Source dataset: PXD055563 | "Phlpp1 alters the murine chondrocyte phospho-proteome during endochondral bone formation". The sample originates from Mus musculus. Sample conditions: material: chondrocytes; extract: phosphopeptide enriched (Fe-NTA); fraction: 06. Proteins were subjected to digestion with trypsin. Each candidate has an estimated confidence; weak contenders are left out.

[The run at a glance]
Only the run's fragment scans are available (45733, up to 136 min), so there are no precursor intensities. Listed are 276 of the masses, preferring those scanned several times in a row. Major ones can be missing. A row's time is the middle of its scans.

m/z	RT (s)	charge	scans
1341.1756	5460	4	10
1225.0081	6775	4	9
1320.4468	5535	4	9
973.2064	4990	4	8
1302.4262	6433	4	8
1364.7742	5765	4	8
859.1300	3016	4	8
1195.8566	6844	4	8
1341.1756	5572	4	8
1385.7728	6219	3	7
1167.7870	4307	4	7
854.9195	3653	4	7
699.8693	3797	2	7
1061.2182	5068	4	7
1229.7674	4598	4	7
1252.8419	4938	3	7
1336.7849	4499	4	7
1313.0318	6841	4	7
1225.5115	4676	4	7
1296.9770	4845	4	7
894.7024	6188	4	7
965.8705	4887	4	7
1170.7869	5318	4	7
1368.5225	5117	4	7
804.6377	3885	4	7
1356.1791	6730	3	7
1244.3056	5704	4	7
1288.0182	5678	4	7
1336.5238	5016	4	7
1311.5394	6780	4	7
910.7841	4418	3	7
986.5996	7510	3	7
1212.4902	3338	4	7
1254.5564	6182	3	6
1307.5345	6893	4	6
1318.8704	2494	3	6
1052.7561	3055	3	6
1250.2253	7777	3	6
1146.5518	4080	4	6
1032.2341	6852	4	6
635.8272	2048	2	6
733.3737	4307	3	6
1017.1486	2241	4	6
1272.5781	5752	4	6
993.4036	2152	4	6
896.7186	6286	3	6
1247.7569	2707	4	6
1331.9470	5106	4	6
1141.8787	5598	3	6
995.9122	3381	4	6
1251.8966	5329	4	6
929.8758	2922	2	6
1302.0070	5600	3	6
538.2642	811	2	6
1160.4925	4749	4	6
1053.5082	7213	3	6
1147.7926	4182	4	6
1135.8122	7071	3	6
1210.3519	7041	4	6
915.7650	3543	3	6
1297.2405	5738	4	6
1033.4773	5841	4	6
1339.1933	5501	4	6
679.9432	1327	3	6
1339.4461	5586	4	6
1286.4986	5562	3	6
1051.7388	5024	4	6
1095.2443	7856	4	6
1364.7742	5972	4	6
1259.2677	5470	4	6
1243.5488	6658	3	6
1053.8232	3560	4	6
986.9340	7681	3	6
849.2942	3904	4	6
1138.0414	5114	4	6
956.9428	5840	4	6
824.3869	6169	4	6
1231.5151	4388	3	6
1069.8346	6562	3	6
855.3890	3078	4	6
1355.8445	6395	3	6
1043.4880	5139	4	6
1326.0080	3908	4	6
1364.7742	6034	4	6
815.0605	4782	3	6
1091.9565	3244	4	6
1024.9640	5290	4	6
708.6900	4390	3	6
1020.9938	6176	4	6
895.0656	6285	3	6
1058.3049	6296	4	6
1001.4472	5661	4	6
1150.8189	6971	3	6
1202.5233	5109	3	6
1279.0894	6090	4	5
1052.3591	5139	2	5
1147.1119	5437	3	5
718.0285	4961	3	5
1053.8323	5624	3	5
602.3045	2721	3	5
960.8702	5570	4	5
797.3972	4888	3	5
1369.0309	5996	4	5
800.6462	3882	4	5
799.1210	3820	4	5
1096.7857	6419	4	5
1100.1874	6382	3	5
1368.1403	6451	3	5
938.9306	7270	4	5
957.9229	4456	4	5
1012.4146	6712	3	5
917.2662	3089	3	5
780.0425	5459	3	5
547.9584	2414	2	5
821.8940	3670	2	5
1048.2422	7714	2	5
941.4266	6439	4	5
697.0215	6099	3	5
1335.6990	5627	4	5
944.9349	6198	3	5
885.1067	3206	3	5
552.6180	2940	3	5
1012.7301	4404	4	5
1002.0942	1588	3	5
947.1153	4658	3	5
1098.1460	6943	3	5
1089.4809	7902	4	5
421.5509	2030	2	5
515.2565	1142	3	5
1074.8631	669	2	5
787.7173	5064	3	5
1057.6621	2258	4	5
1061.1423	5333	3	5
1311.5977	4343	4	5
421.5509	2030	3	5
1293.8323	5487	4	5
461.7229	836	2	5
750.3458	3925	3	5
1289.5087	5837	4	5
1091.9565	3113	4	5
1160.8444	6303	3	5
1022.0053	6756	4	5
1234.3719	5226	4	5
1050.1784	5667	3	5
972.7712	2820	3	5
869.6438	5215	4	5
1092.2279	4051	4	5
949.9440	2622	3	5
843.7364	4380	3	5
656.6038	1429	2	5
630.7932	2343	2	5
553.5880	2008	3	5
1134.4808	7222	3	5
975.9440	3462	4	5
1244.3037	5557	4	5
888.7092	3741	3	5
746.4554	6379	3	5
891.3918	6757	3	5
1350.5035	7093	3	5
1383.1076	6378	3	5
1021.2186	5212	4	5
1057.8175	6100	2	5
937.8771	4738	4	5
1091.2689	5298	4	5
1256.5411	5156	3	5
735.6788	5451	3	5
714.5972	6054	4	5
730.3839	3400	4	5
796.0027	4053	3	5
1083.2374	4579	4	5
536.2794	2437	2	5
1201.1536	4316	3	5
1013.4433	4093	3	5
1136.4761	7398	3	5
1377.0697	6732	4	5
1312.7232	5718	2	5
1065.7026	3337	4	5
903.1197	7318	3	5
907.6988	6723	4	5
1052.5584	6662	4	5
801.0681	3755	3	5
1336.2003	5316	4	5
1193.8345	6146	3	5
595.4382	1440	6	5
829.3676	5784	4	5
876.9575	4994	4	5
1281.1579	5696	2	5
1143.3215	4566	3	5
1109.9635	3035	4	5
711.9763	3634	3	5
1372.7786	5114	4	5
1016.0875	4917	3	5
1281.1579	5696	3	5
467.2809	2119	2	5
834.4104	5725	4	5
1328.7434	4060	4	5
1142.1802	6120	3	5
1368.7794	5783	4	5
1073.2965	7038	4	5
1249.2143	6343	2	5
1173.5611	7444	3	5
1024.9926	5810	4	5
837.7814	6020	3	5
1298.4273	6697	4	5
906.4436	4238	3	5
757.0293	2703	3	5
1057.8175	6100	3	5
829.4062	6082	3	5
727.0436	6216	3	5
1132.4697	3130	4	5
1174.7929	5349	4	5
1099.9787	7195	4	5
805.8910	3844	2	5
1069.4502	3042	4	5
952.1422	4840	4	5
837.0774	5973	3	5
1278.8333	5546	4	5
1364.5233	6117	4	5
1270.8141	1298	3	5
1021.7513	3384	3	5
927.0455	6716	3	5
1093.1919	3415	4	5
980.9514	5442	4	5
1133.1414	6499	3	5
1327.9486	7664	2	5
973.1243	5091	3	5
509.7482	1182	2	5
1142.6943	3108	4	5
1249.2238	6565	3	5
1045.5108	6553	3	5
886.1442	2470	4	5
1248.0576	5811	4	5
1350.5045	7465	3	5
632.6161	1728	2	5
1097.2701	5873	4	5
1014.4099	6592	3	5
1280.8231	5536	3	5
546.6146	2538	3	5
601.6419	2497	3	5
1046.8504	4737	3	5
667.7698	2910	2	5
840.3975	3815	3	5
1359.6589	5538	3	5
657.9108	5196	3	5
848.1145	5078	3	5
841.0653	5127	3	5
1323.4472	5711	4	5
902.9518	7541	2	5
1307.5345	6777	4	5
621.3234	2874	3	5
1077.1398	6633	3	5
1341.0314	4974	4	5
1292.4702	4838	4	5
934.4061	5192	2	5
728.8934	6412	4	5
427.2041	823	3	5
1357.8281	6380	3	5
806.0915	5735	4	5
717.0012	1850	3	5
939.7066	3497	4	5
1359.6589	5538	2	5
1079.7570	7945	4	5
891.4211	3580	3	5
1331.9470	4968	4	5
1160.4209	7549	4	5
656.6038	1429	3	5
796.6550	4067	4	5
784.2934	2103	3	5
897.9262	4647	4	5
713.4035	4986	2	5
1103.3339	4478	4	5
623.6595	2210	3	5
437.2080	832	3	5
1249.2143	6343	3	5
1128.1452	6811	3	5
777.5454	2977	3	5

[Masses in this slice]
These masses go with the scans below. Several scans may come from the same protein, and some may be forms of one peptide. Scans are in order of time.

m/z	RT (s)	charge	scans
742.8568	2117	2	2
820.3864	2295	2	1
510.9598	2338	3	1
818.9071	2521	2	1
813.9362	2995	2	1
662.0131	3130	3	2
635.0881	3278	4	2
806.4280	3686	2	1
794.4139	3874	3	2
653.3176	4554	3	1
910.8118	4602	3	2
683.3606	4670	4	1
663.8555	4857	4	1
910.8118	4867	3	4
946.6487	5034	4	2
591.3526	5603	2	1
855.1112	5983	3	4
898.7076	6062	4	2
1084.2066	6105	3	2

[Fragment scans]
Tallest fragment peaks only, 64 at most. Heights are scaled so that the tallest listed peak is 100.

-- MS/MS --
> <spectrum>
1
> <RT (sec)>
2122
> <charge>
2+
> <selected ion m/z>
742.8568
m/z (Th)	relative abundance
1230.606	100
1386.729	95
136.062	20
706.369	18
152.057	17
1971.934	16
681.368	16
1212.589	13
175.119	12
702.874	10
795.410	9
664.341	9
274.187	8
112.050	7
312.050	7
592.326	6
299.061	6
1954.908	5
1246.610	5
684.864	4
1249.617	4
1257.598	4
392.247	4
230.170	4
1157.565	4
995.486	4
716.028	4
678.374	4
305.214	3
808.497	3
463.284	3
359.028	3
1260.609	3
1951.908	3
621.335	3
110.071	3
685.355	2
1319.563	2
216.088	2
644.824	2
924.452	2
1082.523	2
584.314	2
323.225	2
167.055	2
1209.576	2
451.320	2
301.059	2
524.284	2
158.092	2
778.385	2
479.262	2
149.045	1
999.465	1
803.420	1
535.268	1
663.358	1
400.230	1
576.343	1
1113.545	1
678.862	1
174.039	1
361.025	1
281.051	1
Peak identities: y(1) (175.119); y(2) (274.187); b(1) (392.247); b(2) (463.284); b(3) (592.326); b(4) (706.369); b(5) (803.420); y(1)-NH3 (158.092); y(4)-H3PO4 (400.230); y(6)-H3PO4 (584.314); y(7)-H3PO4 (681.368); y(8)-H3PO4 (795.410); y(9)-H3PO4 (924.452); y(10)-H3PO4 (995.486); b(9)-H3PO4 (1113.545); a(4) (678.374); whole tag (305.214)
Peptide: [TMTpro]-SAENPPSGS[Phospho]VR
Estimated confidence: 85%
Other candidates: [TMTpro]-SAENPPS[Phospho]GSVR (15%)
Protein: Mortality factor 4-like protein 2 (Morf4l2, Q9R0Q4)

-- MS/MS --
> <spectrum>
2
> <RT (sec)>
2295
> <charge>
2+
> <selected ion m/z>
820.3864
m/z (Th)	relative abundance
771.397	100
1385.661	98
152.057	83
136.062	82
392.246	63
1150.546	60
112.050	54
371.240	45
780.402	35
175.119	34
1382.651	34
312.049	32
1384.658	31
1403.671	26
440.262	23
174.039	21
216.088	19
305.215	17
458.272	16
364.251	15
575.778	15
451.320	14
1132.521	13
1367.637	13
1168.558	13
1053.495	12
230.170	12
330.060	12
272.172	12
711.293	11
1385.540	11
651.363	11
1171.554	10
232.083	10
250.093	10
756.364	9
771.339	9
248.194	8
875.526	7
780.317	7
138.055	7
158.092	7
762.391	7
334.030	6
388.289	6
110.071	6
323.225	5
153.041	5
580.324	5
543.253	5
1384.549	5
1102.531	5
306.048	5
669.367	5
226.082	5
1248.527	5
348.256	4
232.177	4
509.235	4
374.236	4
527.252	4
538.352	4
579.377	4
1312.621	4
Peak identities: y(1) (175.119); y(3) (371.240); y(11) (1248.527); b(1) (392.246); b(8) (1102.531); y(1)-NH3 (158.092); y(4)-H3PO4 (440.262); y(7)-H3PO4 (756.364); y(10)-H3PO4 (1053.495); y(10)-H3PO4++ (527.252); y(11)-H3PO4 (1150.546); y(11)-H3PO4++ (575.778); b(9)-H3PO4 (1171.554); a(1) (364.251); prec-H3PO4++ (771.397); int PPAEN (509.235); whole tag (305.215)
Peptide: [TMTpro]-SPPAENSDS[Phospho]PVR
Estimated confidence: 95%
Other candidates: [TMTpro]-SPPAENS[Phospho]DSPVR (5%)
Protein: Supervillin (Svil, Q8K4L3)

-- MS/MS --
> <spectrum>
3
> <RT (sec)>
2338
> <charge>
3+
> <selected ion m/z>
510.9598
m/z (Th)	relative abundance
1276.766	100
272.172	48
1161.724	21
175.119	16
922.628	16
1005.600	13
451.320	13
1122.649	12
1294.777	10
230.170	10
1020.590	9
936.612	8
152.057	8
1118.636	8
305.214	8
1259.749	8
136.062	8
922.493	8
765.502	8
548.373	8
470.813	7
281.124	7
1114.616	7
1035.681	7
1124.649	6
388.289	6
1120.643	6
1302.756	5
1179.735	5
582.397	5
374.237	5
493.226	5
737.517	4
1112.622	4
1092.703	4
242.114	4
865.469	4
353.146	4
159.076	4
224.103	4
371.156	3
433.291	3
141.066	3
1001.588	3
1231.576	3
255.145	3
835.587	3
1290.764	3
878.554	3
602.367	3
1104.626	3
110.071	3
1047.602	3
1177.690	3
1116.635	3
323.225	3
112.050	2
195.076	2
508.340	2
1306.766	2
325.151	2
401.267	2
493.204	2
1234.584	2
Peak identities: y(1) (175.119); y(2) (272.172); b(1) (737.517); b(2)++ (433.291); b(3) (936.612); b(4) (1035.681); b(5) (1092.703); y(2)-NH3 (255.145); b(6)-H3PO4 (1161.724); whole tag (305.214)
Peptide: [TMTpro]-K[TMTpro]QAVGS[Phospho]PR
Estimated confidence: 99%
Protein: E3 ubiquitin-protein ligase SHPRH (Shprh, Q7TPQ3)

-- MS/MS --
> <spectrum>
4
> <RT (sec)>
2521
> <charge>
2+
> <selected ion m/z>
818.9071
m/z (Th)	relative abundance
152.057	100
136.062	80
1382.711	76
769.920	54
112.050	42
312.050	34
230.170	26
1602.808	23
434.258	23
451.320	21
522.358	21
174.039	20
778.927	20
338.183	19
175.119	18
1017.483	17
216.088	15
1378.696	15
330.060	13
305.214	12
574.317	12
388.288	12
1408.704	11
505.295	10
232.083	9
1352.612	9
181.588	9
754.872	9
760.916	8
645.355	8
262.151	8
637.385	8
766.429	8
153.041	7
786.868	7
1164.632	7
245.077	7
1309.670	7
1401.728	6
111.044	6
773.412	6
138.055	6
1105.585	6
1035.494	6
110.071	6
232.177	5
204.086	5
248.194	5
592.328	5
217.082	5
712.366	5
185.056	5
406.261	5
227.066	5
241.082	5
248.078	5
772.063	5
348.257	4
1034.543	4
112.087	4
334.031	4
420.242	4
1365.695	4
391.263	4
Peak identities: y(1) (451.320); y(2) (522.358); y(3) (637.385); y(4) (766.429); b(1) (434.258); b(2) (505.295); y(7)-H3PO4 (1034.543); y(8)-H3PO4 (1105.585); b(3)-H3PO4 (574.317); b(4)-H3PO4 (645.355); b(5)-H3PO4 (773.412); b(7)-H3PO4 (1017.483); a(1) (406.261); prec-H3PO4++ (769.920); whole tag (305.214)
Peptide: [TMTpro]-EAS[Phospho]AQEDAK[TMTpro]
Estimated confidence: 99%
Protein: Endoplasmic reticulum metallopeptidase 1 (Ermp1, Q3UVK0)

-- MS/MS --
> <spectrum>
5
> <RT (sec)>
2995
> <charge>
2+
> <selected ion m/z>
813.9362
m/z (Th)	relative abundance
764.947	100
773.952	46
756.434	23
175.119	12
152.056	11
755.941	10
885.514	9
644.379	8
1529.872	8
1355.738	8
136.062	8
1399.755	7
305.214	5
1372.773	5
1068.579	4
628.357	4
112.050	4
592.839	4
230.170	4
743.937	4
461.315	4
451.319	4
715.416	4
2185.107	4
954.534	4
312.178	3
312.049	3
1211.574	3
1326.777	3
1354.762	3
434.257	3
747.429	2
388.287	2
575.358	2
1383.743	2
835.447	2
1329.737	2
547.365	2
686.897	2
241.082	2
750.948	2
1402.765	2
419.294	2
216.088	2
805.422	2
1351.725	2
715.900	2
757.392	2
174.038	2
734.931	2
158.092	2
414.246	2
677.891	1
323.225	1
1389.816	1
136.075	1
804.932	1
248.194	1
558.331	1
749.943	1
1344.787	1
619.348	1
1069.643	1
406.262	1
Peak identities: y(1) (175.119); y(9) (885.514); b(1) (461.315); b(2) (575.358); y(1)-NH3 (158.092); y(4)-H2O (414.246); y(9)-H2O++ (434.257); y(10)-H3PO4 (954.534); y(11)-H3PO4 (1068.579); b(2)-NH3 (558.331); b(3)-H3PO4 (644.379); b(4)-H3PO4 (715.416); b(9)-H3PO4++ (592.839); b(10)-H3PO4++ (628.357); b(11)-H3PO4 (1354.762); b(11)-H3PO4++ (677.891); a(2) (547.365); prec-H3PO4++ (764.947); prec-H2O++ (804.932); prec-NH3++ (805.422); whole tag (305.214)
Peptide: [TMTpro]-RNS[Phospho]APVSVSAVR
Estimated confidence: 98%
Protein: Rho GTPase-activating protein 31 (Arhgap31, A6X8Z5)

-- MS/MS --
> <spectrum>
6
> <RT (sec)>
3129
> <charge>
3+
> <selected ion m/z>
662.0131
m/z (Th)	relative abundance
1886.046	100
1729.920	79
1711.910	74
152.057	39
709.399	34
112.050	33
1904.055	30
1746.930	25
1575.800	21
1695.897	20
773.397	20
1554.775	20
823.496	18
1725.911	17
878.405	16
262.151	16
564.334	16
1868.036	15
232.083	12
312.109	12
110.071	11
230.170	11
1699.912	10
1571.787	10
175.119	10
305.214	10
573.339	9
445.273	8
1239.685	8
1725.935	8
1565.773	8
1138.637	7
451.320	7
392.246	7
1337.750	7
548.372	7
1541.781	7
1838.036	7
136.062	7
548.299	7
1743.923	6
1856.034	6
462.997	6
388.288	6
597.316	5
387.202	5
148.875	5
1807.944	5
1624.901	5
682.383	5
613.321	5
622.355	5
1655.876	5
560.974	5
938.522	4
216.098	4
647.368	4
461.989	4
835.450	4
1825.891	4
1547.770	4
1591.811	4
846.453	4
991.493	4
Peak identities: y(1) (175.119); y(2) (262.151); y(4) (823.496); y(5) (938.522); y(7) (1138.637); y(8) (1239.685); b(1) (392.246); b(3)-H3PO4 (548.299); b(4)-H3PO4 (647.368); b(6)-H3PO4 (835.450); b(10)-H3PO4 (1624.901); whole tag (305.214)
Peptide: [TMTpro]-SS[Phospho]SVTSIDK[TMTpro]ESR
Estimated confidence: 60%
Other candidates: [TMTpro]-SSS[Phospho]VTSIDK[TMTpro]ESR (35%)
Protein: Syntaxin-binding protein 5 (Stxbp5, Q8K400)

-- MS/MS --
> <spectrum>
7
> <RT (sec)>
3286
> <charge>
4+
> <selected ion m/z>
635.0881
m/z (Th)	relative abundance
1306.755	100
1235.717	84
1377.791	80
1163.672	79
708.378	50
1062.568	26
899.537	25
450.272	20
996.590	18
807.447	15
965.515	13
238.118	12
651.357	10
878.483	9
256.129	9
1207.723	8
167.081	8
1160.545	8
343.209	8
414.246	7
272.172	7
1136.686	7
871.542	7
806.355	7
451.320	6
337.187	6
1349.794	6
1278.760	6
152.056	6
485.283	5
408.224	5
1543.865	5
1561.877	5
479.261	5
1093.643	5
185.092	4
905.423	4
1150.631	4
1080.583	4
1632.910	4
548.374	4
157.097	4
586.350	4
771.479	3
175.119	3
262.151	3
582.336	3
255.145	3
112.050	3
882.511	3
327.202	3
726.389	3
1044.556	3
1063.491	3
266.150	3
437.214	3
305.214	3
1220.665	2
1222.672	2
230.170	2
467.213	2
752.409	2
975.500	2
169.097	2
Peak identities: y(1) (175.119); y(2) (272.172); y(3) (343.209); y(4) (414.246); y(5) (485.283); y(6) (582.336); y(8) (806.355); y(9) (905.423); y(11) (1063.491); y(12) (1160.545); b(5) (771.479); b(6) (899.537); b(6)++ (450.272); b(7) (996.590); b(8) (1093.643); b(10) (1235.717); b(11) (1306.755); b(12) (1377.791); b(14) (1561.877); b(15) (1632.910); y(2)-NH3 (255.145); y(7)-H3PO4 (651.357); y(8)-H3PO4 (708.378); y(9)-H3PO4 (807.447); y(10)-H3PO4 (878.483); y(11)-H3PO4 (965.515); b(6)-NH3 (882.511); b(14)-H2O (1543.865); a(6) (871.542); a(10) (1207.723); a(11) (1278.760); a(12) (1349.794); int VG (157.097); int PS-H2O (167.081); int AP (169.097); int PS (185.092); int APS-H2O (238.118); int APS (256.129); int PPA (266.150); int PPAA (337.187); int PPAAA (408.224); int PPAAAA (479.261); whole tag (305.214)
Peptide: [TMTpro]-RAPAAQPPAAAAPSAVGS[Phospho]PAAAPR
Estimated confidence: 99%
Protein: Coiled-coil-helix-coiled-coil-helix domain-containing protein 2 (Chchd2, Q9D1L0)

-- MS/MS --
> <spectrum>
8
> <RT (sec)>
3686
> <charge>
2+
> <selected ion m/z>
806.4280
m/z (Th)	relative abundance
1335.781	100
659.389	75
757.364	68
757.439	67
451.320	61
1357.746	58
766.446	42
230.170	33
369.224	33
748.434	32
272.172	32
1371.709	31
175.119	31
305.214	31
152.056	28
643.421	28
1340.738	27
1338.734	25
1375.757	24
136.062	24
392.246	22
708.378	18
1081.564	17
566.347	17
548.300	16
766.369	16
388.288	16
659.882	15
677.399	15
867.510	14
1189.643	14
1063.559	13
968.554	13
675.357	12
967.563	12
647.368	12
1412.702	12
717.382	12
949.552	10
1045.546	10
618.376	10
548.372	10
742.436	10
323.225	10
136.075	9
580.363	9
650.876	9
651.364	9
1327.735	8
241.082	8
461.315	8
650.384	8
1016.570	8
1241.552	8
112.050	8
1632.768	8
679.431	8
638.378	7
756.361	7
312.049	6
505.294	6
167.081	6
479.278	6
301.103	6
Peak identities: y(1) (451.320); y(2) (566.347); y(3) (679.431); y(5) (867.510); b(1) (392.246); b(2) (479.278); y(6)-NH3 (949.552); b(3)-H3PO4 (548.300); b(4)-H3PO4 (647.368); b(8)-H3PO4 (1063.559); prec-H3PO4++ (757.439); whole tag (305.214)
Peptide: [TMTpro]-SSS[Phospho]VTSIDK[TMTpro]
Estimated confidence: 95%
Protein: Syntaxin-binding protein 5 (Stxbp5, Q8K400)

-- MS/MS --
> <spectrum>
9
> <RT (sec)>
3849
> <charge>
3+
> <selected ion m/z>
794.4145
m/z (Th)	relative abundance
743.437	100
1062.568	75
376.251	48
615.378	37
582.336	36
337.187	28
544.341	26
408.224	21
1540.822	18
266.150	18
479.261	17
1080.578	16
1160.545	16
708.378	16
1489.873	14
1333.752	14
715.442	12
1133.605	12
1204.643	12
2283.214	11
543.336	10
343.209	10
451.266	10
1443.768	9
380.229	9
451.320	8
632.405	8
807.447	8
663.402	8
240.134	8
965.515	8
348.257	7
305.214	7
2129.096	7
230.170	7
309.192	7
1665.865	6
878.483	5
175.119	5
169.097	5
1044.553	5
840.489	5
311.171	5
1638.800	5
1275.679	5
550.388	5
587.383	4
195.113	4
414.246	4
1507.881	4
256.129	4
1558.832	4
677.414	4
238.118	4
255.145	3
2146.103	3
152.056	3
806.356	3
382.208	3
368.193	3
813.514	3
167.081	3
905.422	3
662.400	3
Against scan 7, the neutral mass is about 156.10 Da lighter. Shared peaks include that scan's y(1), y(3), y(4), y(6), y(8), y(9) and y(12). Moved by the same mass: that scan's b(5) to 615.378 (b(4) here), b(6) to 743.437 (b(5) here), b(7) to 840.489 (b(6) here).
Peak identities: y(1) (175.119); y(3) (343.209); y(4) (414.246); y(6) (582.336); y(8) (806.356); y(9) (905.422); y(12) (1160.545); y(18) (1638.800); b(1) (376.251); b(3) (544.341); b(4) (615.378); b(5) (743.437); b(6) (840.489); y(2)-NH3 (255.145); y(8)-H3PO4 (708.378); y(9)-H3PO4 (807.447); y(10)-H3PO4 (878.483); y(11)-H3PO4 (965.515); y(12)-H3PO4 (1062.568); y(15)-H3PO4 (1275.679); y(17)-H3PO4 (1443.768); y(18)-H3PO4 (1540.822); a(1) (348.257); a(4) (587.383); a(5) (715.442); int PA (169.097); int PP (195.113); int APS-H2O (238.118); int PAA (240.134); int APS (256.129); int PPA (266.150); int PAAA (311.171); int PPAA (337.187); int PAAQ (368.193); int PAAAA (382.208); int PPAAA (408.224); int PPAAAA (479.261); whole tag (305.214)
Peptide: [TMTpro]-APAAQPPAAAAPSAVGS[Phospho]PAAAPR
Estimated confidence: 99%
Protein: Coiled-coil-helix-coiled-coil-helix domain-containing protein 2 (Chchd2, Q9D1L0)

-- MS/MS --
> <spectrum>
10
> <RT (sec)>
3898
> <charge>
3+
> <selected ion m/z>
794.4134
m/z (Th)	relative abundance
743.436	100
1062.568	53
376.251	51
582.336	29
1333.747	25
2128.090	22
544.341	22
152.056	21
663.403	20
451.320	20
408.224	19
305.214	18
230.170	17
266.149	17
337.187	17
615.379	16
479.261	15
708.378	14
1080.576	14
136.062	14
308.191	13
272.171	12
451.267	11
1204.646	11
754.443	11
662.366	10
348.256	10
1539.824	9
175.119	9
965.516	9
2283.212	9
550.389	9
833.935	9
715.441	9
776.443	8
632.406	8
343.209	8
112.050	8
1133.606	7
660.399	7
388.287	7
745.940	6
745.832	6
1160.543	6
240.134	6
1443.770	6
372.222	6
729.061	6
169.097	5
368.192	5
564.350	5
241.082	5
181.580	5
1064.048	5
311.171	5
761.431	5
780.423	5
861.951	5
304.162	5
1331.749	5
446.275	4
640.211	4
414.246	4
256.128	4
The same precursor as scan 9. Shared peaks include that scan's b(3), b(4), b(5), y(1), y(3), y(4), y(6) and y(12).
Peak identities: y(1) (175.119); y(2) (272.171); y(3) (343.209); y(4) (414.246); y(6) (582.336); y(12) (1160.543); b(1) (376.251); b(3) (544.341); b(4) (615.379); b(5) (743.436); y(8)-H3PO4 (708.378); y(11)-H3PO4 (965.516); y(12)-H3PO4 (1062.568); y(17)-H3PO4 (1443.770); a(1) (348.256); a(5) (715.441); int PA (169.097); int PAA (240.134); int APS (256.128); int PPA (266.149); int PAAA (311.171); int PPAA (337.187); int PAAQ (368.192); int PPAAA (408.224); int PPAAAA (479.261); whole tag (305.214)
Peptide: [TMTpro]-APAAQPPAAAAPSAVGS[Phospho]PAAAPR
Estimated confidence: 98%
Protein: Coiled-coil-helix-coiled-coil-helix domain-containing protein 2 (Chchd2, Q9D1L0)

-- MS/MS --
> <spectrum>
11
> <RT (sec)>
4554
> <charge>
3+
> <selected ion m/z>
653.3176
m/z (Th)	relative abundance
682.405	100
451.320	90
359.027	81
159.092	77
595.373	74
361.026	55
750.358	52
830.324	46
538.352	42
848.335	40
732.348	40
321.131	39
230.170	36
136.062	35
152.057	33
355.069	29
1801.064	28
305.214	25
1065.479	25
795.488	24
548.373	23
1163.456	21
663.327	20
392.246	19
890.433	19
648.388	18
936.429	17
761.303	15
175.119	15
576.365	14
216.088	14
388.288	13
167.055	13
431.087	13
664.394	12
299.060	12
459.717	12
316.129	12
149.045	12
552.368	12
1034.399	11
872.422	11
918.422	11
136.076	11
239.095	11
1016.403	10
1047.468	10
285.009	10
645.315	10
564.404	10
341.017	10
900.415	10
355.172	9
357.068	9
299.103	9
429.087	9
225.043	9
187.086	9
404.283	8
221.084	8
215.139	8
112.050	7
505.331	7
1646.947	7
Peak identities: y(1) (451.320); y(2) (538.352); y(3) (595.373); y(4) (682.405); y(5) (795.488); b(1) (392.246); b(4) (761.303); b(5) (848.335); b(7) (1163.456); y(4)-H2O (664.394); b(4)-H3PO4 (663.327); b(5)-H3PO4 (750.358); b(5)-H2O (830.324); b(6)-H3PO4 (936.429); b(6)-H2O (1016.403); b(7)-H3PO4 (1065.479); int WE (316.129); imm W (159.092); whole tag (305.214)
Peptide: [TMTpro]-SS[Phospho]SDSWELSGSK[TMTpro]
Estimated confidence: 55%
Other candidates: [TMTpro]-SSS[Phospho]DSWELSGSK[TMTpro] (40%)
Protein: SMC5-SMC6 complex localization factor protein 2 (Slf2, Q6P9P0)

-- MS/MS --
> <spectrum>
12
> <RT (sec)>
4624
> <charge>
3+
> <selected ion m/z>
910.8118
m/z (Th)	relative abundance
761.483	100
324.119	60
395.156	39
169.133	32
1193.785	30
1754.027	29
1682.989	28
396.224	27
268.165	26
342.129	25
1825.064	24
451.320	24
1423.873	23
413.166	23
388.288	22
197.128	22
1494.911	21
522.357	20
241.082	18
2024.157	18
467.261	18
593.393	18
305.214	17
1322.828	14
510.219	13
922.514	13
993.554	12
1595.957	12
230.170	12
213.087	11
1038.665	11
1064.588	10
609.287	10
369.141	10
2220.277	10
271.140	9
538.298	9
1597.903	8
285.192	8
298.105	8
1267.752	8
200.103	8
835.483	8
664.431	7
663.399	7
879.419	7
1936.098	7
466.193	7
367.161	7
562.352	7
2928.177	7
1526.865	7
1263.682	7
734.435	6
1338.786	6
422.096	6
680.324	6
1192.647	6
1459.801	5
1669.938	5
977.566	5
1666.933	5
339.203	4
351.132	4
Peak identities: y(1) (451.320); y(2) (522.357); y(3) (593.393); y(4) (664.431); y(5) (761.483); y(6) (1193.785); y(7) (1322.828); y(8) (1423.873); y(9) (1494.911); y(10) (1595.957); y(11) (1682.989); y(12) (1754.027); y(13) (1825.064); y(15) (2024.157); y(17) (2220.277); y(14)-NH3 (1936.098); b(2)-H3PO4 (241.082); b(3)-H3PO4 (342.129); b(3)-H2O (422.096); b(4)-H3PO4 (413.166); b(5)-H3PO4 (510.219); b(6)-H3PO4 (609.287); b(7)-H3PO4 (680.324); b(9)-H3PO4 (879.419); int PV-CO (169.133); int PV (197.128); int AQ (200.103); int APV (268.165); int AQA (271.140); int APVA (339.203); int PVAQ (396.224); int PVAQA (467.261); int PVAQAA (538.298); int EK[TMTpro] (562.352); int TEK[TMTpro] (663.399); int ATEK[TMTpro] (734.435); whole tag (305.214)
Peptide: [Acetyl]-S[Phospho]ETAPVAQAASTATEK[TMTpro]PAAAK[TMTpro]
Estimated confidence: 95%
Protein: Histone H1.1 (H1-1, P43275)

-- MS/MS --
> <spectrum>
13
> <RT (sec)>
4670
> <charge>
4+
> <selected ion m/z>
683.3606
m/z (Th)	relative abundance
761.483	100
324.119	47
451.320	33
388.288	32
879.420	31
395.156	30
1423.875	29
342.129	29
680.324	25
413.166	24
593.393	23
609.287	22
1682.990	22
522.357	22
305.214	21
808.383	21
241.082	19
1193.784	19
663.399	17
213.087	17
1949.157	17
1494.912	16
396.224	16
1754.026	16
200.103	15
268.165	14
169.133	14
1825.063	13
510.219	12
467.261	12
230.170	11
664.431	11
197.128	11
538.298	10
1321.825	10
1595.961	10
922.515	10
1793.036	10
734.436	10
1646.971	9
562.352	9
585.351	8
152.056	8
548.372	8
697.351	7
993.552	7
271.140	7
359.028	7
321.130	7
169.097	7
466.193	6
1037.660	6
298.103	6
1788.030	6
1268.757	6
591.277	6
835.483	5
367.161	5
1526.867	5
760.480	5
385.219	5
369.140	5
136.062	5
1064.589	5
The same neutral mass as scan 12, in a different charge state. Recurring here: that scan's y(5), y(6), y(8), y(9), y(10), y(11), y(12) and y(13).
Peak identities: y(1) (451.320); y(2) (522.357); y(3) (593.393); y(4) (664.431); y(5) (761.483); y(6) (1193.784); y(8) (1423.875); y(9) (1494.912); y(10) (1595.961); y(11) (1682.990); y(12) (1754.026); y(12)+++ (585.351); y(13) (1825.063); b(2)-H3PO4 (241.082); b(3)-H3PO4 (342.129); b(4)-H3PO4 (413.166); b(5)-H3PO4 (510.219); b(6)-H3PO4 (609.287); b(7)-H3PO4 (680.324); b(8)-H3PO4 (808.383); b(9)-H3PO4 (879.420); int AP (169.097); int PV-CO (169.133); int PV (197.128); int AQ (200.103); int APV (268.165); int AQA (271.140); int PVAQ (396.224); int PVAQA (467.261); int PVAQAA (538.298); int EK[TMTpro] (562.352); int TEK[TMTpro] (663.399); int ATEK[TMTpro] (734.436); whole tag (305.214)
Peptide: [Acetyl]-S[Phospho]ETAPVAQAASTATEK[TMTpro]PAAAK[TMTpro]
Estimated confidence: 90%
Other candidates: [Acetyl]-SET[Phospho]APVAQAASTATEK[TMTpro]PAAAK[TMTpro] (10%)
Protein: Histone H1.1 (H1-1, P43275)

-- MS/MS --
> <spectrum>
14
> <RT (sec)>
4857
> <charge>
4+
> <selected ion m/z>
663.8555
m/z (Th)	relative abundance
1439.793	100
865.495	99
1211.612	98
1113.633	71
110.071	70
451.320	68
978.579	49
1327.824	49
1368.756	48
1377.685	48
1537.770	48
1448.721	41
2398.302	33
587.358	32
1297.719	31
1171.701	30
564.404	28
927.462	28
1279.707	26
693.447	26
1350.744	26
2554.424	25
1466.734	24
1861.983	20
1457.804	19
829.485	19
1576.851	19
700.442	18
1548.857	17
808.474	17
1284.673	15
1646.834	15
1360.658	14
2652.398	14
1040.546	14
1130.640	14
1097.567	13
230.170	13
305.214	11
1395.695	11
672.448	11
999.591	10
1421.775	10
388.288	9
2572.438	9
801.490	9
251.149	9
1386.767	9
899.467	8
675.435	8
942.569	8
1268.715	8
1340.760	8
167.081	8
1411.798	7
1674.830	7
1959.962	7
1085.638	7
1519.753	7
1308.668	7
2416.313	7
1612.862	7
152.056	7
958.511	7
Peak identities: y(1) (451.320); y(2) (564.404); y(3) (693.447); y(4) (808.474); y(5) (865.495); y(6) (978.579); y(13) (1612.862); b(5) (927.462); b(6) (1040.546); b(7) (1097.567); b(8) (1211.612); b(9) (1308.668); b(10) (1395.695); b(11) (1466.734); b(12) (1537.770); b(13) (1674.830); b(16) (1959.962); y(3)-H2O (675.435); b(3)-H3PO4 (587.358); b(4)-H3PO4 (700.442); b(5)-H3PO4 (829.485); b(6)-H3PO4 (942.569); b(7)-H3PO4 (999.591); b(8)-H3PO4 (1113.633); b(10)-H3PO4 (1297.719); b(10)-H2O (1377.685); b(11)-H3PO4 (1368.756); b(11)-H2O (1448.721); b(12)-H3PO4 (1439.793); b(12)-H2O (1519.753); b(13)-H3PO4 (1576.851); b(16)-H3PO4 (1861.983); a(5) (899.467); a(13) (1646.834); prec (2652.398); int HL (251.149); imm H (110.071); whole tag (305.214)
Peptide: [TMTpro]-RGS[Phospho]LELGNPSAAHLGDELK[TMTpro]
Estimated confidence: 99%
Protein: Supervillin (Svil, Q8K4L3)

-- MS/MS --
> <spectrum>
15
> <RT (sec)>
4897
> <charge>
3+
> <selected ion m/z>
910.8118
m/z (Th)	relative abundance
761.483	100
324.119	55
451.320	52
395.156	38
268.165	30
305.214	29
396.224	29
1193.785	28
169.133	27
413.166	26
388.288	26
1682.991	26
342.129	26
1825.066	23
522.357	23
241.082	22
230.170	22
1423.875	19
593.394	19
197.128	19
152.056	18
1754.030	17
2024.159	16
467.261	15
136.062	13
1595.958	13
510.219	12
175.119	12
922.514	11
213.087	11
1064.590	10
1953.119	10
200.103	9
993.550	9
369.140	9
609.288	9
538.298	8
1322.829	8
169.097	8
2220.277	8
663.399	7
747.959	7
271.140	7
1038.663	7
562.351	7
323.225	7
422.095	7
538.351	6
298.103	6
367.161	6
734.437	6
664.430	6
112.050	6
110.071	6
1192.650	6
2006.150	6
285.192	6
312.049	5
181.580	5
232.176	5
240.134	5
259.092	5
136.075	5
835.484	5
The same precursor as scan 12, but 5 min later. A modification may sit on another residue here, which would move the fragments between the two sites. Recurring here: scan 12's y(7), y(8), y(10), y(11), y(12), y(13), y(15) and y(17).
Peak identities: y(1) (451.320); y(2) (522.357); y(3) (593.394); y(4) (664.430); y(5) (761.483); y(6) (1193.785); y(7) (1322.829); y(8) (1423.875); y(9)++ (747.959); y(10) (1595.958); y(11) (1682.991); y(12) (1754.030); y(13) (1825.066); y(14) (1953.119); y(15) (2024.159); y(17) (2220.277); b(2) (259.092); y(15)-H2O (2006.150); b(2)-H2O (241.082); b(3)-H3PO4 (342.129); b(3)-H2O (422.095); b(4)-H3PO4 (413.166); b(5)-H3PO4 (510.219); b(6)-H3PO4 (609.288); int AP (169.097); int PV-CO (169.133); int PV (197.128); int AQ (200.103); int PAA (240.134); int APV (268.165); int AQA (271.140); int PVAQ (396.224); int PVAQA (467.261); int PVAQAA (538.298); int EK[TMTpro] (562.351); int TEK[TMTpro] (663.399); int ATEK[TMTpro] (734.437); whole tag (305.214)
Peptide: [Acetyl]-SET[Phospho]APVAQAASTATEK[TMTpro]PAAAK[TMTpro]
Estimated confidence: 50%
Other candidates: [Acetyl]-S[Phospho]ETAPVAQAASTATEK[TMTpro]PAAAK[TMTpro] (45%)
Protein: Histone H1.1 (H1-1, P43275)

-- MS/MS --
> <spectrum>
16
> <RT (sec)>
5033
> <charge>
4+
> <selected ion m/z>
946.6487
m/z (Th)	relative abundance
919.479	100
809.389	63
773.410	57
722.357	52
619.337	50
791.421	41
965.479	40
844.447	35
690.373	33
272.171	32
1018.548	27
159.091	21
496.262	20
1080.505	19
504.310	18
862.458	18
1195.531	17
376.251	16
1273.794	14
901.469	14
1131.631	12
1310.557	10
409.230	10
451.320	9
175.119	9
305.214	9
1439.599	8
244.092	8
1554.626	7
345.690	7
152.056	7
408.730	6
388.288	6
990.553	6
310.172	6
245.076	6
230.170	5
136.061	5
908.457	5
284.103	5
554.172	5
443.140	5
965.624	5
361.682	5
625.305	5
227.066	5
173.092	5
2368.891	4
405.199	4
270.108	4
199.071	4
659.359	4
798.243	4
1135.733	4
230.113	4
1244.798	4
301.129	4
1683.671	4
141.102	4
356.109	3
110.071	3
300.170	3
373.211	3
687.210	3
Peak identities: y(1) (175.119); y(2) (272.171); y(3) (409.230); y(4) (496.262); y(5) (625.305); y(6) (722.357); y(6)++ (361.682); y(7) (809.389); y(7)++ (405.199); y(8) (908.457); y(9) (965.479); y(10) (1080.505); y(11) (1195.531); y(12) (1310.557); y(13) (1439.599); y(14) (1554.626); y(15) (1683.671); b(1) (376.251); b(2) (504.310); b(3) (619.337); b(4) (690.373); b(5) (791.421); b(6) (862.458); b(7) (919.479); b(8) (1018.548); b(9) (1131.631); y(21)-H3PO4 (2368.891); b(5)-H2O (773.410); b(6)-H2O (844.447); b(7)-H2O (901.469); a(8) (990.553); int AT (173.092); int ED-H2O (227.066); int TAG (230.113); int QD (244.092); int ED (245.076); int LW (300.170); int WN (301.129); imm H (110.071); imm W (159.091); whole tag (305.214)
Peptide: [TMTpro]-AQDATAGVLWNEEDT[Phospho]DEDEDDDGVSPESHPR
Estimated confidence: 99%
Protein: 28S rRNA (cytosine-C(5))-methyltransferase (Nop2, Q922K7)

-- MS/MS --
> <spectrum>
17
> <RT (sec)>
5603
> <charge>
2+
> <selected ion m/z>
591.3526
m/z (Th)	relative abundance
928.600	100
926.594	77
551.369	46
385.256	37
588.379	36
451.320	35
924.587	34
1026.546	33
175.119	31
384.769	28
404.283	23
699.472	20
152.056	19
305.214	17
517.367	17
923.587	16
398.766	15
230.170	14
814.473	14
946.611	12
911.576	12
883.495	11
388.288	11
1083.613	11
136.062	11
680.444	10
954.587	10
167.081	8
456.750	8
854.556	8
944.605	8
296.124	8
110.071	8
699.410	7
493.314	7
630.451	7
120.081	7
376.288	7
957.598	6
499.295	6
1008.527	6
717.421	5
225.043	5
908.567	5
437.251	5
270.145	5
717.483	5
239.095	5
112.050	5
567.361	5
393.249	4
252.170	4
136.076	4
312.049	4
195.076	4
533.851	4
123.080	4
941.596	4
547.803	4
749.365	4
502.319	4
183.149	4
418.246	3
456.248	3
Peak identities: y(1) (175.119); y(3) (385.256); b(1) (404.283); b(2) (517.367); b(3) (630.451); y(5)-H3PO4 (567.361); y(6)-H3PO4 (680.444); b(4)-H3PO4 (699.472); a(1) (376.288); whole tag (305.214)
Peptide: [TMTpro]-VLLS[Phospho]PIR
Estimated confidence: 35%
Protein: Rho GTPase-activating protein 31 (Arhgap31, A6X8Z5), if the peptide is right

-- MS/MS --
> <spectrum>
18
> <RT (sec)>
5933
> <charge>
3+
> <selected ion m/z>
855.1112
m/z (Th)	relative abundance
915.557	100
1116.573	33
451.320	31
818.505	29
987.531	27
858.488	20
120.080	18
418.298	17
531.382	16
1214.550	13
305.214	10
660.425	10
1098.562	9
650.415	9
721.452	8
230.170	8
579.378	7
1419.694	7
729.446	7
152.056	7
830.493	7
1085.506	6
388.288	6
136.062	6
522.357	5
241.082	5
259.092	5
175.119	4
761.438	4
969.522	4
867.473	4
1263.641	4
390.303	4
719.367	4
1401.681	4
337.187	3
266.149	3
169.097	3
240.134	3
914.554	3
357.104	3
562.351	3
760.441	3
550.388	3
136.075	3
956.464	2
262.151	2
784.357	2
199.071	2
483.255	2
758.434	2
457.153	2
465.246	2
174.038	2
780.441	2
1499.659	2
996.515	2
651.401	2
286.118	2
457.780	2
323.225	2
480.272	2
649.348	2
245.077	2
Peak identities: y(1) (451.320); y(2) (579.378); y(3) (650.415); y(4) (721.452); y(5) (818.505); y(6) (915.557); b(1) (418.298); b(2) (531.382); b(3) (660.425); b(5) (956.464); b(6) (1085.506); b(7) (1214.550); y(2)-NH3 (562.351); b(4)-H3PO4 (729.446); b(5)-H3PO4 (858.488); b(6)-H3PO4 (987.531); b(7)-H3PO4 (1116.573); b(8)-H3PO4 (1263.641); a(1) (390.303); int PA (169.097); int PAA (240.134); int EE-H2O (241.082); int EE (259.092); int PPA (266.149); int PPAA (337.187); int PPAAQ (465.246); imm F (120.080); whole tag (305.214)
Peptide: [TMTpro]-IIES[Phospho]EEEFSSLPPAAQK[TMTpro]
Estimated confidence: 99%
Protein: Rho GTPase-activating protein 31 (Arhgap31, A6X8Z5)

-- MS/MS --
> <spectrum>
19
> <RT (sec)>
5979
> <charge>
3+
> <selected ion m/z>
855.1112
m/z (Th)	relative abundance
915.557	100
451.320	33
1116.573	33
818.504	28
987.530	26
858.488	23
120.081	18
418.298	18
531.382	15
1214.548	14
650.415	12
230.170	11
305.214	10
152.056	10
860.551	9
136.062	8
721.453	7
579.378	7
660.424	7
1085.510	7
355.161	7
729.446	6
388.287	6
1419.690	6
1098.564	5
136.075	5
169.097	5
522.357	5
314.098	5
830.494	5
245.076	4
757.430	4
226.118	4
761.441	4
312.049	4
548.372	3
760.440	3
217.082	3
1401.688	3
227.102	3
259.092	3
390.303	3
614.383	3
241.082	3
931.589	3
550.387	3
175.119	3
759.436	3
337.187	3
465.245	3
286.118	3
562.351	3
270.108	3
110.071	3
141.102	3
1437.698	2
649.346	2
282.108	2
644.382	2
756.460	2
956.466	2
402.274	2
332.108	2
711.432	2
The same precursor as scan 18. Shared peaks include scan 18's b(6), b(7), y(1), y(2), y(3), y(4), y(5) and y(6).
Peak identities: y(1) (451.320); y(2) (579.378); y(3) (650.415); y(4) (721.453); y(5) (818.504); y(6) (915.557); b(1) (418.298); b(2) (531.382); b(3) (660.424); b(5) (956.466); b(6) (1085.510); b(7) (1214.548); y(2)-NH3 (562.351); b(4)-H3PO4 (729.446); b(5)-H3PO4 (858.488); b(6)-H3PO4 (987.530); b(7)-H3PO4 (1116.573); b(10)-H3PO4 (1437.698); a(1) (390.303); int PA-CO (141.102); int PA (169.097); int EE-H2O (241.082); int EE (259.092); int PPAA (337.187); int PPAAQ (465.245); imm F (120.081); whole tag (305.214)
Peptide: [TMTpro]-IIES[Phospho]EEEFSSLPPAAQK[TMTpro]
Estimated confidence: 99%
Protein: Rho GTPase-activating protein 31 (Arhgap31, A6X8Z5)

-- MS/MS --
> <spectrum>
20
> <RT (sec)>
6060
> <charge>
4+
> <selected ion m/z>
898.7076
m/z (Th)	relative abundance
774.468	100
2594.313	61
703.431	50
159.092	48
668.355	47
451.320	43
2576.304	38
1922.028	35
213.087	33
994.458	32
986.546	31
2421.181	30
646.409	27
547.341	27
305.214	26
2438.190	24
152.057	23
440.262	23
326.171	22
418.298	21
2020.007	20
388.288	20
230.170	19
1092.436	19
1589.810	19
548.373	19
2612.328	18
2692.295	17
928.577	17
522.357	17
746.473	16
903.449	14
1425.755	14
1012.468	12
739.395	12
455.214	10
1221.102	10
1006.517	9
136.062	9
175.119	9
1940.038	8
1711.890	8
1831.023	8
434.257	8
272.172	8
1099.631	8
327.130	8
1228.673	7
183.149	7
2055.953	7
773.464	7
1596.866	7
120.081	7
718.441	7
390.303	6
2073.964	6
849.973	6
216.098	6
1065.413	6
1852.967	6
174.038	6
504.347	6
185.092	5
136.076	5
Peak identities: y(1) (175.119); y(2) (272.172); y(4) (440.262); y(6) (668.355); y(9) (1092.436); y(15) (2020.007); b(1) (418.298); b(2) (547.341); b(3) (646.409); b(4) (703.431); b(5) (774.468); b(7) (986.546); b(8) (1099.631); b(9) (1228.673); y(6)-NH3++ (326.171); y(9)-H3PO4 (994.458); y(12)-H3PO4 (1596.866); y(13)-H3PO4 (1711.890); y(15)-H3PO4 (1922.028); b(11)-H2O (1425.755); a(1) (390.303); a(5) (746.473); int PD-CO (185.092); int PD (213.087); int NT (216.098); int PDLE (455.214); int AK[TMTpro] (504.347); int DVAK[TMTpro] (718.441); int PIDVAK[TMTpro] (928.577); whole tag (305.214)
Peptide: [TMTpro]-IEVGAPDLENTEPIDVAK[TMTpro]PC[Carbamidomethyl]S[Phospho]PMPAPR
Estimated confidence: 99%
Protein: Anillin (Anln, Q8K298)

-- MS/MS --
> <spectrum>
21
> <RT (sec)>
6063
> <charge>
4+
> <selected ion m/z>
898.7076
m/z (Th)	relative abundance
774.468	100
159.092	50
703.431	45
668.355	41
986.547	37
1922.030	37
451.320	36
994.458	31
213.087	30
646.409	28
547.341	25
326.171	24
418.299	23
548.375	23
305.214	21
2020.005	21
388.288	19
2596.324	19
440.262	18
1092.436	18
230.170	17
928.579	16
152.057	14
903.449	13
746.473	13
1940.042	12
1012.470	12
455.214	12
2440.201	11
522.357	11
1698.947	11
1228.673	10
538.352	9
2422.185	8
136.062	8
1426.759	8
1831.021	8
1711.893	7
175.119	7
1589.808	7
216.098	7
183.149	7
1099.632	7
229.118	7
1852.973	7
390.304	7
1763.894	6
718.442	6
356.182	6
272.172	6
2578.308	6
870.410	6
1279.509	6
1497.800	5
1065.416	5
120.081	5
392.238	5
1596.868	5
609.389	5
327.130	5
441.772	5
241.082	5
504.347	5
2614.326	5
Same precursor as scan 20 and at about the same time. Recurring here: that scan's b(8), b(9), y(1), y(2), y(4), y(6), y(9) and y(15).
Peak identities: y(1) (175.119); y(2) (272.172); y(4) (440.262); y(6) (668.355); y(9) (1092.436); y(15) (2020.005); b(1) (418.299); b(2) (547.341); b(3) (646.409); b(4) (703.431); b(5) (774.468); b(7) (986.547); b(8) (1099.632); b(9) (1228.673); y(6)-NH3++ (326.171); y(9)-H3PO4 (994.458); y(11)-H3PO4 (1497.800); y(12)-H3PO4 (1596.868); y(13)-H3PO4 (1711.893); y(15)-H3PO4 (1922.030); a(1) (390.304); a(5) (746.473); int PD (213.087); int NT (216.098); int EV (229.118); int PDLE (455.214); int AK[TMTpro] (504.347); int DVAK[TMTpro] (718.442); int PIDVAK[TMTpro] (928.579); whole tag (305.214)
Peptide: [TMTpro]-IEVGAPDLENTEPIDVAK[TMTpro]PC[Carbamidomethyl]S[Phospho]PMPAPR
Estimated confidence: 99%
Protein: Anillin (Anln, Q8K298)

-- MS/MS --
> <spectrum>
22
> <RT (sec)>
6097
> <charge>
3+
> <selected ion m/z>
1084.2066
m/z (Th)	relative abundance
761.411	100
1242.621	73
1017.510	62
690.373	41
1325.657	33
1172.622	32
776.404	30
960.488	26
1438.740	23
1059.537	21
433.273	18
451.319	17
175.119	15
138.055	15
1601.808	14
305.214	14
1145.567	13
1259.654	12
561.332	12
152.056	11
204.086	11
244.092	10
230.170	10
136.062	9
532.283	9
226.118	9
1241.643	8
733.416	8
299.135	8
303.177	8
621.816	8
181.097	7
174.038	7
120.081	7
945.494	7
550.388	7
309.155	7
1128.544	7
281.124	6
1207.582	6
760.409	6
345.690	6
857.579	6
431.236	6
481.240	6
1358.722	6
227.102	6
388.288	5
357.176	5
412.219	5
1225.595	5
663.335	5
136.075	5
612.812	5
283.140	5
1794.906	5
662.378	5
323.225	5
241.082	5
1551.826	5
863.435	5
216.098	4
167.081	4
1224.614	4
Peak identities: y(1) (175.119); y(2) (303.177); y(3) (431.236); y(4) (532.283); y(6) (776.404); y(7) (863.435); y(8) (960.488); y(9) (1017.510); y(10) (1145.567); y(11) (1242.621); y(11)++ (621.816); b(1) (433.273); b(2) (561.332); b(3) (690.373); b(4) (761.411); b(6) (945.494); b(7) (1059.537); b(8) (1172.622); b(9) (1259.654); b(10) (1358.722); b(12) (1601.808); y(10)-NH3 (1128.544); y(11)-H2O (1224.614); y(11)-NH3 (1225.595); y(11)-H2O++ (612.812); y(12)-H3PO4 (1325.657); y(12)-H3PO4++ (663.335); y(13)-H3PO4 (1438.740); y(14)-H3PO4 (1551.826); y(16)-H3PO4 (1794.906); b(9)-H2O (1241.643); a(3) (662.378); a(4) (733.416); int NE-CO (216.098); int PQ (226.118); int NE (244.092); int PSN-H2O (281.124); int PQG (283.140); int PSN (299.135); int NEL (357.176); int PSNL (412.219); imm F (120.081); whole tag (305.214)
Peptide: [TMTpro]-QQEAPSNLSVNELLT[Phospho]PQGPSPFTQQR
Estimated confidence: 99%
Protein: Serine/threonine-protein kinase A-Raf (Araf, P04627)

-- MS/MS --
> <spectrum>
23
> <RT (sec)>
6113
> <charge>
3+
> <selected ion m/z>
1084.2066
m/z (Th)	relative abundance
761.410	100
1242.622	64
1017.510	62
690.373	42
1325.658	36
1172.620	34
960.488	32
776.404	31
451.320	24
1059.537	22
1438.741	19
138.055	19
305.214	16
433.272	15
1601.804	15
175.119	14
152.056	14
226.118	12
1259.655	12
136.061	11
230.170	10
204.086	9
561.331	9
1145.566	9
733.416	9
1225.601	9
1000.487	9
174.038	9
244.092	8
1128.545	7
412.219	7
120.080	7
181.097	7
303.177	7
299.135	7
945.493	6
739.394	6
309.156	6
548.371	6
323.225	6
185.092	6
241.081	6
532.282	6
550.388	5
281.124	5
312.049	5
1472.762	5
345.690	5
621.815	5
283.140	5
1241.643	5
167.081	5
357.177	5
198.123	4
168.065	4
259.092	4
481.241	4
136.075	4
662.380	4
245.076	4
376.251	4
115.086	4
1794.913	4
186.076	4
The same precursor as scan 22 and at about the same time. Shared peaks include scan 22's y(2), y(4), y(6), y(8), y(9), y(10), y(11) and y(11)++.
Peak identities: y(1) (175.119); y(2) (303.177); y(4) (532.282); y(6) (776.404); y(8) (960.488); y(9) (1017.510); y(10) (1145.566); y(11) (1242.622); y(11)++ (621.815); b(1) (433.272); b(2) (561.331); b(3) (690.373); b(4) (761.410); b(6) (945.493); b(7) (1059.537); b(8) (1172.620); b(9) (1259.655); b(11) (1472.762); b(12) (1601.804); y(9)-NH3 (1000.487); y(10)-NH3 (1128.545); y(11)-NH3 (1225.601); y(12)-H3PO4 (1325.658); y(13)-H3PO4 (1438.741); y(16)-H3PO4 (1794.913); b(9)-H2O (1241.643); a(3) (662.380); a(4) (733.416); int PS-H2O (167.081); int PS (185.092); int PQ-CO (198.123); int PQ (226.118); int NE (244.092); int PSN-H2O (281.124); int PQG (283.140); int PSN (299.135); int NEL (357.177); int PSNL (412.219); imm F (120.080); whole tag (305.214)
Peptide: [TMTpro]-QQEAPSNLSVNELLT[Phospho]PQGPSPFTQQR
Estimated confidence: 99%
Protein: Serine/threonine-protein kinase A-Raf (Araf, P04627)

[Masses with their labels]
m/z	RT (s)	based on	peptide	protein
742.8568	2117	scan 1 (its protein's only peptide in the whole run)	[TMTpro]-SAENPPSGS[Phospho]VR (site uncertain)	Morf4l2 (rests on one peptide)
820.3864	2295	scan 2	[TMTpro]-SPPAENSDS[Phospho]PVR (site uncertain)	Svil
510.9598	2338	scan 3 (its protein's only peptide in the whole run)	[TMTpro]-K[TMTpro]QAVGS[Phospho]PR	Shprh (rests on one peptide)
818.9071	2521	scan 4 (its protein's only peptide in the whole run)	[TMTpro]-EAS[Phospho]AQEDAK[TMTpro]	Ermp1 (rests on one peptide)
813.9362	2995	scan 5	[TMTpro]-RNS[Phospho]APVSVSAVR	Arhgap31
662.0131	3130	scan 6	[TMTpro]-SS[Phospho]SVTSIDK[TMTpro]ESR (site uncertain)	Stxbp5
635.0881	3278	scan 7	[TMTpro]-RAPAAQPPAAAAPSAVGS[Phospho]PAAAPR	Chchd2
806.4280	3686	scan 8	[TMTpro]-SSS[Phospho]VTSIDK[TMTpro]	Stxbp5
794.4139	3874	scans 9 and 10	[TMTpro]-APAAQPPAAAAPSAVGS[Phospho]PAAAPR	Chchd2
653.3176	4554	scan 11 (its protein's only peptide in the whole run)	[TMTpro]-SS[Phospho]SDSWELSGSK[TMTpro] (site uncertain)	Slf2 (rests on one peptide)
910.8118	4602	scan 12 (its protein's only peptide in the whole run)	[Acetyl]-S[Phospho]ETAPVAQAASTATEK[TMTpro]PAAAK[TMTpro]	H1-1 (rests on one peptide)
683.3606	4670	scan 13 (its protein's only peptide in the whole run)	[Acetyl]-S[Phospho]ETAPVAQAASTATEK[TMTpro]PAAAK[TMTpro] (site uncertain)	H1-1 (rests on one peptide)
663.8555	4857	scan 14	[TMTpro]-RGS[Phospho]LELGNPSAAHLGDELK[TMTpro]	Svil
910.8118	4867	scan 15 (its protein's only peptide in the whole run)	[Acetyl]-SET[Phospho]APVAQAASTATEK[TMTpro]PAAAK[TMTpro] (site uncertain)	H1-1 (rests on one peptide)
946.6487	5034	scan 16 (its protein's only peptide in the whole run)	[TMTpro]-AQDATAGVLWNEEDT[Phospho]DEDEDDDGVSPESHPR	Nop2 (rests on one peptide)
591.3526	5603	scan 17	[TMTpro]-VLLS[Phospho]PIR (only a guess)	Arhgap31, if the peptide is right
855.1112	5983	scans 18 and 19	[TMTpro]-IIES[Phospho]EEEFSSLPPAAQK[TMTpro]	Arhgap31
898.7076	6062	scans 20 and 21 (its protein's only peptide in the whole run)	[TMTpro]-IEVGAPDLENTEPIDVAK[TMTpro]PC[Carbamidomethyl]S[Phospho]PMPAPR	Anln (rests on one peptide)
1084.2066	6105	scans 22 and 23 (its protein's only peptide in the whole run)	[TMTpro]-QQEAPSNLSVNELLT[Phospho]PQGPSPFTQQR	Araf (rests on one peptide)

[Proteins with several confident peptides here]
- Scans 2 and 14: 2 peptides of Supervillin (Svil, Q8K4L3). These scans cover residues 869-880 and 958-976 of its 2170 residues.
- Scans 5, 18 and 19: 2 peptides of Rho GTPase-activating protein 31 (Arhgap31, A6X8Z5). These scans cover residues 649-665 and 1161-1172 of its 1425 residues. Scan 17 may belong here too.
- Scans 6 and 8: 2 peptides of Syntaxin-binding protein 5 (Stxbp5, Q8K400). These scans cover residues 781-792 of its 1152 residues.
- Scans 7, 9 and 10: 2 peptides of Coiled-coil-helix-coiled-coil-helix domain-containing protein 2 (Chchd2, Q9D1L0). These scans cover residues 28-51 of its 153 residues.